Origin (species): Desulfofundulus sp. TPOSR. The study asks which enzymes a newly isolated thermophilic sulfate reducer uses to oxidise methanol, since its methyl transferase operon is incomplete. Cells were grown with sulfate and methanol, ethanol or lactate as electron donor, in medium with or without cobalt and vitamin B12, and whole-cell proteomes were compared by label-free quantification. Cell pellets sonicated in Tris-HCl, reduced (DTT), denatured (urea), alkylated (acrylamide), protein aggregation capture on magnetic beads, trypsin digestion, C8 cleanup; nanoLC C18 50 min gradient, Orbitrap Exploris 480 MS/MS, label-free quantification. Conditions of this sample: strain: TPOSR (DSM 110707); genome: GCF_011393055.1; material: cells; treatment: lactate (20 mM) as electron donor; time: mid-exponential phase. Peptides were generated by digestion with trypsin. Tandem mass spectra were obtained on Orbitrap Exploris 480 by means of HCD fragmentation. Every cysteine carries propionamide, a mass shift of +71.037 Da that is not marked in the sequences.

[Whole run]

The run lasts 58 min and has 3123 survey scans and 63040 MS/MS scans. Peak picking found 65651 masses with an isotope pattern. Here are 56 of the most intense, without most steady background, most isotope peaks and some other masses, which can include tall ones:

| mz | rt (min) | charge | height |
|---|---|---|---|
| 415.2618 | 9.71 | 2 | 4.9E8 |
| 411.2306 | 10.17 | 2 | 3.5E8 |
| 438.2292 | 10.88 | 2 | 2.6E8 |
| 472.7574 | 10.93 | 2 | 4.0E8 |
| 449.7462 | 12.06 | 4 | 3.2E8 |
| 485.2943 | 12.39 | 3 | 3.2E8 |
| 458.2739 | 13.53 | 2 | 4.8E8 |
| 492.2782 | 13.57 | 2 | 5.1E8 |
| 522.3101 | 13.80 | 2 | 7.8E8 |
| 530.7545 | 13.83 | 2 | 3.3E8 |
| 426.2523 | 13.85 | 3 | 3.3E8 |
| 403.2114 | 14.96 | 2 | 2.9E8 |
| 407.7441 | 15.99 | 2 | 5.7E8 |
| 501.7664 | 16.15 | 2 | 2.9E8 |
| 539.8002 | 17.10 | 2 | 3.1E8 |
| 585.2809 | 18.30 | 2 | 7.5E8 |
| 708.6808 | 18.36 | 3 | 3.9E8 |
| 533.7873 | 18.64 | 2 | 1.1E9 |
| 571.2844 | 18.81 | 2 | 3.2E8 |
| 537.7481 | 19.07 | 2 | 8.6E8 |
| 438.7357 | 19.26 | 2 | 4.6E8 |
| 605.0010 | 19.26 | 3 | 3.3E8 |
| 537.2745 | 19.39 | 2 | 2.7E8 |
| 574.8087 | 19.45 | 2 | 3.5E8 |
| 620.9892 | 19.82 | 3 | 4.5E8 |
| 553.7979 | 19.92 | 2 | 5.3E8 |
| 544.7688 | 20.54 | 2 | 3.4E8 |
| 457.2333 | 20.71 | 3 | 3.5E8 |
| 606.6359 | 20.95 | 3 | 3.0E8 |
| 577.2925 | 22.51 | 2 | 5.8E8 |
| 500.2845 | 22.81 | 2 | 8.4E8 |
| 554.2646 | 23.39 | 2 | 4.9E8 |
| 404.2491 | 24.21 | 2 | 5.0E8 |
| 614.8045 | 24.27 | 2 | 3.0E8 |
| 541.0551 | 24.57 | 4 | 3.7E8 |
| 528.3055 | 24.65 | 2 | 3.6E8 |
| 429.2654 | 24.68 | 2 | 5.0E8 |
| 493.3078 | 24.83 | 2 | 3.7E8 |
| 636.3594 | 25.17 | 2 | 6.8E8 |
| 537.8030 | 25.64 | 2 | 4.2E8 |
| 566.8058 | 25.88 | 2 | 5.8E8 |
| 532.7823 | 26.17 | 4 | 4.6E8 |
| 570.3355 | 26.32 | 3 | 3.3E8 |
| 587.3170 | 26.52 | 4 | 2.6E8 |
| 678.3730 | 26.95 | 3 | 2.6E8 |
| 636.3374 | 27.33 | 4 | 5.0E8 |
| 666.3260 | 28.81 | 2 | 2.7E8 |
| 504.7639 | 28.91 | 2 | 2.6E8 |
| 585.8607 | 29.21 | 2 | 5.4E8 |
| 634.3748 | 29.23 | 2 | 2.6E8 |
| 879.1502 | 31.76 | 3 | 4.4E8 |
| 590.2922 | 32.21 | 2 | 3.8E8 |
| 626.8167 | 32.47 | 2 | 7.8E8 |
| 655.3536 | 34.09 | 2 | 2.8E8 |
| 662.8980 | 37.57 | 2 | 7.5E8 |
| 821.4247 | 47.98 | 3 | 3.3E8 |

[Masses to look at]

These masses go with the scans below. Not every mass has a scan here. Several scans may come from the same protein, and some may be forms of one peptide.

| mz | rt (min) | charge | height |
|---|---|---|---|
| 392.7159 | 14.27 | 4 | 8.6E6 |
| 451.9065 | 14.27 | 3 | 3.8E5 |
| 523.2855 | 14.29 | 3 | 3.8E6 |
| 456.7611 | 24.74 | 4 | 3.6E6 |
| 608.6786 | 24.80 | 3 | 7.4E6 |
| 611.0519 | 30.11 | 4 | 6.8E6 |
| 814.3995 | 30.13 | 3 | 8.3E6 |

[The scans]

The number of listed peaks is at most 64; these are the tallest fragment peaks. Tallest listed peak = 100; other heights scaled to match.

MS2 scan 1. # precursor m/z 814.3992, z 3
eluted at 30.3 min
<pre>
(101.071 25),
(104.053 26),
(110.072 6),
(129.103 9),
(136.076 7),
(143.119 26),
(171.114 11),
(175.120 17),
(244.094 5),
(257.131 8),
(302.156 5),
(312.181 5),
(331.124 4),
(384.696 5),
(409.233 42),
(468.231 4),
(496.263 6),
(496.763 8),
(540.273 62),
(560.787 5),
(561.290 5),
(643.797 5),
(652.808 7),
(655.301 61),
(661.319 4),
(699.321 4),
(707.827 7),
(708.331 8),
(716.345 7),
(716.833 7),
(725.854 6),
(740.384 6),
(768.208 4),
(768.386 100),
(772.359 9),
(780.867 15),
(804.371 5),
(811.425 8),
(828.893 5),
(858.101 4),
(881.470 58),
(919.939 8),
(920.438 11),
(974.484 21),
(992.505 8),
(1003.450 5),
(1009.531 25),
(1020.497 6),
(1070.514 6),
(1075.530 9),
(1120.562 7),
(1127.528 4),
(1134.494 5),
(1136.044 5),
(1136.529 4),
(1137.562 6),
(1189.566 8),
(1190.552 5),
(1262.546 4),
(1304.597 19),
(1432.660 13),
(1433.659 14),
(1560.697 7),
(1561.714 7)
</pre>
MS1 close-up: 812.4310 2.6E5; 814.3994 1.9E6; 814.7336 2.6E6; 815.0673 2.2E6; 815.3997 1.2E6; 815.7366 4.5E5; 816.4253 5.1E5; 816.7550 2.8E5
Explained peaks:
| m/z | ion |
|---|---|
| 175.120 | y1 |
| 312.181 | y2 |
| 409.233 | y3 |
| 540.273 | y4 |
| 655.301 | y5 |
| 768.386 | y6 |
| 384.696 | y6^2+ |
| 881.470 | y7 |
| 1009.531 | y8 |
| 919.939 | y15^2+ |
| 1070.514 | y18^2+ |
| 1136.044 | y19^2+ |
| 171.114 | b2 |
| 302.156 | b3 |
| 740.384 | b7 |
| 811.425 | b8 |
| 974.484 | b9 |
| 1075.530 | b10 |
| 1189.566 | b11 |
| 1304.597 | b12 |
| 652.808 | b12^2+ |
| 1432.660 | b13 |
| 716.833 | b13^2+ |
| 1560.697 | b14 |
| 780.867 | b14^2+ |
| 992.505 | y8-17 |
| 496.263 | y8-18^2+ |
| 496.763 | y8-17^2+ |
| 1120.562 | y9-17 |
| 560.787 | y9-17^2+ |
| 725.854 | y12-17^2+ |
| 1127.528 | y19-17^2+ |
| 643.797 | b12-18^2+ |
| 707.827 | b13-18^2+ |
| 708.331 | b13-17^2+ |
| 772.359 | b14-17^2+ |
| 828.893 | b15-17^2+ |
| 143.119 | a2 |
| 244.094 | internal-DQ |
| 331.124 | internal-TND |
| 101.071 | imm. Q |
| 104.053 | imm. M |
| 110.072 | imm. H |
| 136.076 | imm. Y |
| 561.290 | y9-17^2+ iso1 |
| 920.438 | y15^2+ iso1 |
| 1433.659 | b13 iso1 |
Call: GLMTTVHAYTNDQQILDMPHR
How sure: firm, 98%
Other contenders: none in contention
Source protein: Glyceraldehyde-3-phosphate dehydrogenase (SAMN02745219_00590, A0A1M6C463, Desulfofundulus thermosubterraneus)

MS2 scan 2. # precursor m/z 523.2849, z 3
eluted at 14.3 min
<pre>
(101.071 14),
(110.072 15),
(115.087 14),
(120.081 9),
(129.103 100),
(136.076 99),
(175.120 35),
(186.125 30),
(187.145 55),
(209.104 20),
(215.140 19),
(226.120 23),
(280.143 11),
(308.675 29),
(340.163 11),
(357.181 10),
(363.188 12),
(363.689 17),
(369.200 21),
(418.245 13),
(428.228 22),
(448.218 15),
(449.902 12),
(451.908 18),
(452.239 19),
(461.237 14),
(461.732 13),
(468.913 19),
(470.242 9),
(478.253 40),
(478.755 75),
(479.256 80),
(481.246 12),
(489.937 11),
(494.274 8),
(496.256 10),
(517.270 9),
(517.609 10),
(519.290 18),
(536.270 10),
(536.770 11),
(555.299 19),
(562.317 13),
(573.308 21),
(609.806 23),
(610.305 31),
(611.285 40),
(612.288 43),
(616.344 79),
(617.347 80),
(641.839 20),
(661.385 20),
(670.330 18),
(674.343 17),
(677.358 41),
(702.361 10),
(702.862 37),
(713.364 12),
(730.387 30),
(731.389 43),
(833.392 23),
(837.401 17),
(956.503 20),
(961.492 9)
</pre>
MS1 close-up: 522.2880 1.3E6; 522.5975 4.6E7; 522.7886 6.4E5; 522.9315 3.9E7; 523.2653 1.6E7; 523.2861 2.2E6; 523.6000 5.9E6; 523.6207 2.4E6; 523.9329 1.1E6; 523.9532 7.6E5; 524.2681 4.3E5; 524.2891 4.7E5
Explained peaks:
| m/z | ion |
|---|---|
| 175.120 | y1 |
| 369.200 | y3 |
| 555.299 | y5 |
| 670.330 | y6 |
| 833.392 | y7 |
| 961.492 | y8 |
| 481.246 | y8^2+ |
| 573.308 | y10^2+ |
| 641.839 | y11^2+ |
| 428.228 | y11^3+ |
| 677.358 | y12^2+ |
| 451.908 | y12^3+ |
| 215.140 | b2 |
| 494.274 | b5 |
| 187.145 | a2 |
| 517.609 | parent-17^3+ |
| 280.143 | internal-AHA |
| 110.072 | imm. H |
| 136.076 | imm. Y |
| 452.239 | y12^3+ iso1 |
Call: TLAHALKYDSVHGR
How sure: firm, 99%
Other contenders: none in contention
Source protein: Glyceraldehyde-3-phosphate dehydrogenase (SAMN02745219_00590, A0A1M6C463, Desulfofundulus thermosubterraneus)
Likely also present: FGKYDPQNPTKDR (3+), giving y3 418.245, b4 496.256, y4 519.290, b5 611.285, y5 616.344, y6 730.387

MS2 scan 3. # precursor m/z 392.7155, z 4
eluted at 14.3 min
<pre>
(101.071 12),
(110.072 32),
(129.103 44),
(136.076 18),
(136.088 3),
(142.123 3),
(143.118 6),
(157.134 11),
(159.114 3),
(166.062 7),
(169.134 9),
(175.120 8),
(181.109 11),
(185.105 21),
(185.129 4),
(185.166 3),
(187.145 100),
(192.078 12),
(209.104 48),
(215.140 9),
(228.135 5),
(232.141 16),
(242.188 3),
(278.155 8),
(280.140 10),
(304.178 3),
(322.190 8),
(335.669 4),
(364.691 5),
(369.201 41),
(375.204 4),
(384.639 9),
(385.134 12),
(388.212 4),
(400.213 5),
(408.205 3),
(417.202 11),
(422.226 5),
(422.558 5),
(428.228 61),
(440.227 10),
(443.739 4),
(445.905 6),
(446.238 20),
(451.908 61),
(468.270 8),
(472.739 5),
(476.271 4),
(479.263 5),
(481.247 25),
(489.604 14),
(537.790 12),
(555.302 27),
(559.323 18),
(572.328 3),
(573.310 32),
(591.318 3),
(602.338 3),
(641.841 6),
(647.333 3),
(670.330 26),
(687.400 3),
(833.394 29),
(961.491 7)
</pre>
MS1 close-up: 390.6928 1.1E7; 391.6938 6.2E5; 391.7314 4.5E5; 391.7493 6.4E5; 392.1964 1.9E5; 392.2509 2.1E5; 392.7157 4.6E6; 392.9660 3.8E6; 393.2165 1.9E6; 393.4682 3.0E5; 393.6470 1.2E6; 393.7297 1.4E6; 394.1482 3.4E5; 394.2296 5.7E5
Same neutral mass as scan 2, in a different charge state and at about the same time. Shared peaks include that scan's y6, y7, y8, y8^2+, y10^2+, y11^2+, y11^3+ and y12^3+.
Explained peaks:
| m/z | ion |
|---|---|
| 175.120 | y1 |
| 232.141 | y2 |
| 369.201 | y3 |
| 185.105 | y3^2+ |
| 468.270 | y4 |
| 555.302 | y5 |
| 278.155 | y5^2+ |
| 670.330 | y6 |
| 335.669 | y6^2+ |
| 833.394 | y7 |
| 417.202 | y7^2+ |
| 961.491 | y8 |
| 481.247 | y8^2+ |
| 537.790 | y9^2+ |
| 573.310 | y10^2+ |
| 641.841 | y11^2+ |
| 428.228 | y11^3+ |
| 451.908 | y12^3+ |
| 489.604 | y13^3+ |
| 215.140 | b2 |
| 446.238 | b12^3+ |
| 472.739 | y8-17^2+ |
| 591.318 | b11-18^2+ |
| 187.145 | a2 |
| 388.212 | parent-18^4+ |
| 157.134 | internal-LA-28 |
| 181.109 | internal-AH-28 |
| 185.129 | internal-LA |
| 209.104 | internal-AH |
| 242.188 | internal-LK |
| 280.140 | internal-AHA |
| 322.190 | internal-LAH |
| 110.072 | imm. H |
| 136.076 | imm. Y |
Call: TLAHALKYDSVHGR
How sure: firm, 99%
Other contenders: none in contention
Source protein: Glyceraldehyde-3-phosphate dehydrogenase (SAMN02745219_00590, A0A1M6C463, Desulfofundulus thermosubterraneus)

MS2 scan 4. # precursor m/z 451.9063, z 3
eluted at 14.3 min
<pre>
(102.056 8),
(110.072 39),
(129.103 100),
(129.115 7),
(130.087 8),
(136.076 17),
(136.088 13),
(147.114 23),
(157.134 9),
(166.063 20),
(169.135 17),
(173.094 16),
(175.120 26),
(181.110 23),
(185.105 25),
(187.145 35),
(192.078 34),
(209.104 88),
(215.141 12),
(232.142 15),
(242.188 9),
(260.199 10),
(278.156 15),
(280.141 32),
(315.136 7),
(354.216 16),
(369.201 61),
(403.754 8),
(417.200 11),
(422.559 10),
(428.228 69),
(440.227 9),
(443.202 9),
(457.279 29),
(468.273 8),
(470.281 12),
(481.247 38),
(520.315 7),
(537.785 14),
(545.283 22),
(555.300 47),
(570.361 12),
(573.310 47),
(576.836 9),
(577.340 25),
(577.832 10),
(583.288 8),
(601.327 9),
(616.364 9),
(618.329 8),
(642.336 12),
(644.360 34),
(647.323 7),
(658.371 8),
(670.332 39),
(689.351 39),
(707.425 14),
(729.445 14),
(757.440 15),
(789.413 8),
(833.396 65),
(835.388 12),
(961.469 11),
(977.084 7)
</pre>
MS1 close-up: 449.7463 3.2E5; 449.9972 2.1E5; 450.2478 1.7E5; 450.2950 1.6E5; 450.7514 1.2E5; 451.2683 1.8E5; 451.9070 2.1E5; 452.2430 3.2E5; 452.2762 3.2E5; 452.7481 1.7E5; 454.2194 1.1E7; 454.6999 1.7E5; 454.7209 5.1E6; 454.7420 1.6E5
Against scan 2, the neutral mass is about 214.14 Da lighter. The two peak together, so the shorter may have broken off the longer in the ion source. The peaks in common include scan 2's y1, y3, y5, y6, y7, y8^2+, y10^2+ and y11^3+. Shifted by that mass: scan 2's b5 to 280.141 (b3 here).
Explained peaks:
| m/z | ion |
|---|---|
| 175.120 | y1 |
| 232.142 | y2 |
| 369.201 | y3 |
| 185.105 | y3^2+ |
| 468.273 | y4 |
| 555.300 | y5 |
| 278.156 | y5^2+ |
| 670.332 | y6 |
| 833.396 | y7 |
| 417.200 | y7^2+ |
| 481.247 | y8^2+ |
| 537.785 | y9^2+ |
| 573.310 | y10^2+ |
| 428.228 | y11^3+ |
| 209.104 | b2 |
| 280.141 | b3 |
| 181.110 | a2 |
| 242.188 | internal-LK |
| 110.072 | imm. H |
| 129.115 | imm. R |
| 136.076 | imm. Y |
Call: AHALKYDSVHGR
How sure: firm, 99%
Other contenders: none in contention
Source protein: Glyceraldehyde-3-phosphate dehydrogenase (SAMN02745219_00590, A0A1M6C463, Desulfofundulus thermosubterraneus)

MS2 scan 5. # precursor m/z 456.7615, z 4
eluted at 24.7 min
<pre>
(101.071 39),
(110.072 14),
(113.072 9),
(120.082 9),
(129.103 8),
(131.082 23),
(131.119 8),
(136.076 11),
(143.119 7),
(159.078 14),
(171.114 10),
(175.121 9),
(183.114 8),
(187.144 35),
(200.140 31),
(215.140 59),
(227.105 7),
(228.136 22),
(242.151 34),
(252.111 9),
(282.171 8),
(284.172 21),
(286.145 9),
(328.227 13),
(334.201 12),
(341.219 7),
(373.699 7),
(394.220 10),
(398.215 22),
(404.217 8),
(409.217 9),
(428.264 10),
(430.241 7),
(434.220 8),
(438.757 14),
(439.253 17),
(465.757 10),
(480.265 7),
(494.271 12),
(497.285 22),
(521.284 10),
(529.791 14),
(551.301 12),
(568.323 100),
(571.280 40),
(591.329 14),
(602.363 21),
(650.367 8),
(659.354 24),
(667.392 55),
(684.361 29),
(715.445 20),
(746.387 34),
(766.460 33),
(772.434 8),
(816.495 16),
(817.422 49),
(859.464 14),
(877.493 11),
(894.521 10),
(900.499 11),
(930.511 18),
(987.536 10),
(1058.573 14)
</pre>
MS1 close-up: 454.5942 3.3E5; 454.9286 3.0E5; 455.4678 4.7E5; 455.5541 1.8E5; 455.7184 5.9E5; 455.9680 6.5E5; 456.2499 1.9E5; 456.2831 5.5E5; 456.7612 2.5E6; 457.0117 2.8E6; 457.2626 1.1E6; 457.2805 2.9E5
Explained peaks:
| m/z | ion |
|---|---|
| 284.172 | y2 |
| 398.215 | y3 |
| 497.285 | y4 |
| 568.323 | y5 |
| 667.392 | y6 |
| 334.201 | y6^2+ |
| 766.460 | y7 |
| 894.521 | y8 |
| 159.078 | b2 |
| 428.264 | b4 |
| 591.329 | b5 |
| 817.422 | b7 |
| 409.217 | b7^2+ |
| 930.511 | b8 |
| 465.757 | b8^2+ |
| 1058.573 | b9 |
| 529.791 | b9^2+ |
| 129.103 | y1-18 |
| 480.265 | y4-17 |
| 551.301 | y5-17 |
| 650.367 | y6-17 |
| 877.493 | y8-17 |
| 439.253 | y8-17^2+ |
| 131.082 | a2 |
| 143.119 | internal-VA-28 |
| 171.114 | internal-VA |
| 200.140 | internal-QV-28 |
| 227.105 | internal-PE |
| 228.136 | internal-QV |
| 242.151 | internal-IQ |
| 252.111 | internal-NH |
| 341.219 | internal-IQV |
| 101.071 | imm. Q |
| 110.072 | imm. H |
| 136.076 | imm. Y |
Call: ASLRYPEIQVVAVNHK
How sure: firm, 99%
Other contenders: none in contention
Source protein: Glyceraldehyde-3-phosphate dehydrogenase (SAMN02745219_00590, A0A1M6C463, Desulfofundulus thermosubterraneus)

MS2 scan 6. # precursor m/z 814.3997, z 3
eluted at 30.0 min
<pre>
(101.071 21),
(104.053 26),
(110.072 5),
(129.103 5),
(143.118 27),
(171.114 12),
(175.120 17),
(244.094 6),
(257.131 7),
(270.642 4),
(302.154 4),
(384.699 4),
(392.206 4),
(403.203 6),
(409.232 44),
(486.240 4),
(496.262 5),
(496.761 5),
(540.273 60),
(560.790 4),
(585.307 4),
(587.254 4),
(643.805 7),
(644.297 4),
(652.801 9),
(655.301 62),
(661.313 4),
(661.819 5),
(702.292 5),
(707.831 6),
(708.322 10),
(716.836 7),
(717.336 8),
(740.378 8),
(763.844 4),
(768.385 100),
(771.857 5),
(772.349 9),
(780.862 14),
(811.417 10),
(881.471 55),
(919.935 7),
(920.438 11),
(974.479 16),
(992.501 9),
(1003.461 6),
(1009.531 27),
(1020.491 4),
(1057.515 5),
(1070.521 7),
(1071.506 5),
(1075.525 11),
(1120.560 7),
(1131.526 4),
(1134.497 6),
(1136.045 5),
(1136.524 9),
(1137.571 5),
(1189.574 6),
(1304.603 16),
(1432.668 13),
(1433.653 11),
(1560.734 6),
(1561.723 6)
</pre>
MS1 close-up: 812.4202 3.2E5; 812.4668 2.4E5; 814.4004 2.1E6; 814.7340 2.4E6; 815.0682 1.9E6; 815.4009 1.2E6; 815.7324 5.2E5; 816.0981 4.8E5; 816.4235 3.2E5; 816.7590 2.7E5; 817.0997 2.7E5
Same precursor as scan 1 and at about the same time. Shared peaks include scan 1's y5, y6, y6^2+, y7, y8, y15^2+, y18^2+ and y19^2+.
Explained peaks:
| m/z | ion |
|---|---|
| 175.120 | y1 |
| 409.232 | y3 |
| 540.273 | y4 |
| 270.642 | y4^2+ |
| 655.301 | y5 |
| 768.385 | y6 |
| 384.699 | y6^2+ |
| 881.471 | y7 |
| 1009.531 | y8 |
| 919.935 | y15^2+ |
| 1070.521 | y18^2+ |
| 1136.045 | y19^2+ |
| 171.114 | b2 |
| 302.154 | b3 |
| 403.203 | b4 |
| 740.378 | b7 |
| 811.417 | b8 |
| 974.479 | b9 |
| 1075.525 | b10 |
| 1189.574 | b11 |
| 1304.603 | b12 |
| 652.801 | b12^2+ |
| 1432.668 | b13 |
| 716.836 | b13^2+ |
| 780.862 | b14^2+ |
| 392.206 | y3-17 |
| 992.501 | y8-17 |
| 496.262 | y8-18^2+ |
| 1120.560 | y9-17 |
| 560.790 | y9-17^2+ |
| 486.240 | b5-18 |
| 585.307 | b6-18 |
| 1057.515 | b10-18 |
| 643.805 | b12-18^2+ |
| 644.297 | b12-17^2+ |
| 707.831 | b13-18^2+ |
| 708.322 | b13-17^2+ |
| 771.857 | b14-18^2+ |
| 772.349 | b14-17^2+ |
| 143.118 | a2 |
| 244.094 | internal-DQ |
| 101.071 | imm. Q |
| 104.053 | imm. M |
| 110.072 | imm. H |
| 496.761 | y8-18^2+ iso1 |
| 717.336 | b13^2+ iso1 |
| 920.438 | y15^2+ iso1 |
Call: GLMTTVHAYTNDQQILDMPHR
How sure: firm, 99%
Other contenders: none in contention
Source protein: Glyceraldehyde-3-phosphate dehydrogenase (SAMN02745219_00590, A0A1M6C463, Desulfofundulus thermosubterraneus)

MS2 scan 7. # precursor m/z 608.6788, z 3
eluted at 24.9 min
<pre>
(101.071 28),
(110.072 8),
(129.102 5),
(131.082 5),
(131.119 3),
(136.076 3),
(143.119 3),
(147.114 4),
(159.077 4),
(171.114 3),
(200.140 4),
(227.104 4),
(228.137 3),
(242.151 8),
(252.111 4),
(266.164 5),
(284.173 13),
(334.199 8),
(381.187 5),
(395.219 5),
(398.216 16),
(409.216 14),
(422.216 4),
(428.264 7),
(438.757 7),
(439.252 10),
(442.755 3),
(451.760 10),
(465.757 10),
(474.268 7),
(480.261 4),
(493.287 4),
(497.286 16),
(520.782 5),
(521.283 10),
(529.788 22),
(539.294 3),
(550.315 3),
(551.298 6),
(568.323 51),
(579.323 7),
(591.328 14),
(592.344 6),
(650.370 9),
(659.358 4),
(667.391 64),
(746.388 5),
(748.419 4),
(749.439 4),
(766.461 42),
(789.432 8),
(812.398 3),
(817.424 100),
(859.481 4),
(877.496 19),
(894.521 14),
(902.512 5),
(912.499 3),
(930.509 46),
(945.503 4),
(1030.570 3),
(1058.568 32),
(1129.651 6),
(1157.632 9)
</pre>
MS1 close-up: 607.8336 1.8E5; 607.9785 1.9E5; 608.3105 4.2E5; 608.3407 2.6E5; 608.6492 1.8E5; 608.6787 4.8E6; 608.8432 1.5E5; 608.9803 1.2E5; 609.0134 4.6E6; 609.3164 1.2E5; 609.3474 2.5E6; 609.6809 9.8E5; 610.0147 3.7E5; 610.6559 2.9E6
Same neutral mass as scan 5, at another charge and at about the same time. Shared peaks include that scan's y2, y3, y4, y5, y6, y6^2+, y7 and y8.
Explained peaks:
| m/z | ion |
|---|---|
| 147.114 | y1 |
| 284.173 | y2 |
| 398.216 | y3 |
| 497.286 | y4 |
| 568.323 | y5 |
| 667.391 | y6 |
| 334.199 | y6^2+ |
| 766.461 | y7 |
| 894.521 | y8 |
| 159.077 | b2 |
| 428.264 | b4 |
| 591.328 | b5 |
| 817.424 | b7 |
| 409.216 | b7^2+ |
| 930.509 | b8 |
| 465.757 | b8^2+ |
| 1058.568 | b9 |
| 529.788 | b9^2+ |
| 1157.632 | b10 |
| 579.323 | b10^2+ |
| 129.102 | y1-18 |
| 266.164 | y2-18 |
| 381.187 | y3-17 |
| 480.261 | y4-17 |
| 551.298 | y5-17 |
| 650.370 | y6-17 |
| 749.439 | y7-17 |
| 877.496 | y8-17 |
| 439.252 | y8-17^2+ |
| 912.499 | b8-18 |
| 520.782 | b9-18^2+ |
| 131.082 | a2 |
| 789.432 | a7 |
| 902.512 | a8 |
| 1030.570 | a9 |
| 143.119 | internal-VA-28 |
| 171.114 | internal-VA |
| 200.140 | internal-QV-28 |
| 227.104 | internal-PE |
| 228.137 | internal-QV |
| 242.151 | internal-IQ |
| 252.111 | internal-NH |
| 422.216 | internal-AVNH |
| 101.071 | imm. Q |
| 110.072 | imm. H |
| 136.076 | imm. Y |
Call: ASLRYPEIQVVAVNHK
How sure: firm, 99%
Other contenders: none in contention
Source protein: Glyceraldehyde-3-phosphate dehydrogenase (SAMN02745219_00590, A0A1M6C463, Desulfofundulus thermosubterraneus)

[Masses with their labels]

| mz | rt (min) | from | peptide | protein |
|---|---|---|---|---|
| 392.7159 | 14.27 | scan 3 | TLAHALKYDSVHGR | Glyceraldehyde-3-phosphate dehydrogenase (A0A1M6C463) |
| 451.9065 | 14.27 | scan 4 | AHALKYDSVHGR | Glyceraldehyde-3-phosphate dehydrogenase (A0A1M6C463) |
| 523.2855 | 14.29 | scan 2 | TLAHALKYDSVHGR | Glyceraldehyde-3-phosphate dehydrogenase (A0A1M6C463) |
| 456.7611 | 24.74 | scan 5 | ASLRYPEIQVVAVNHK | Glyceraldehyde-3-phosphate dehydrogenase (A0A1M6C463) |
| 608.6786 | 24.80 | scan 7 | ASLRYPEIQVVAVNHK | Glyceraldehyde-3-phosphate dehydrogenase (A0A1M6C463) |
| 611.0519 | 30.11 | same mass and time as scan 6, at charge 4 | GLMTTVHAYTNDQQILDMPHR | Glyceraldehyde-3-phosphate dehydrogenase (A0A1M6C463) |
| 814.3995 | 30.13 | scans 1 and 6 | GLMTTVHAYTNDQQILDMPHR | Glyceraldehyde-3-phosphate dehydrogenase (A0A1M6C463) |

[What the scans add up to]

- Scans 1, 2, 3, 4, 5, 6 and 7: 4 peptides of Glyceraldehyde-3-phosphate dehydrogenase (SAMN02745219_00590, A0A1M6C463, Desulfofundulus thermosubterraneus). These scans cover residues 20-35, 48-61 and 181-201 of its 343 residues.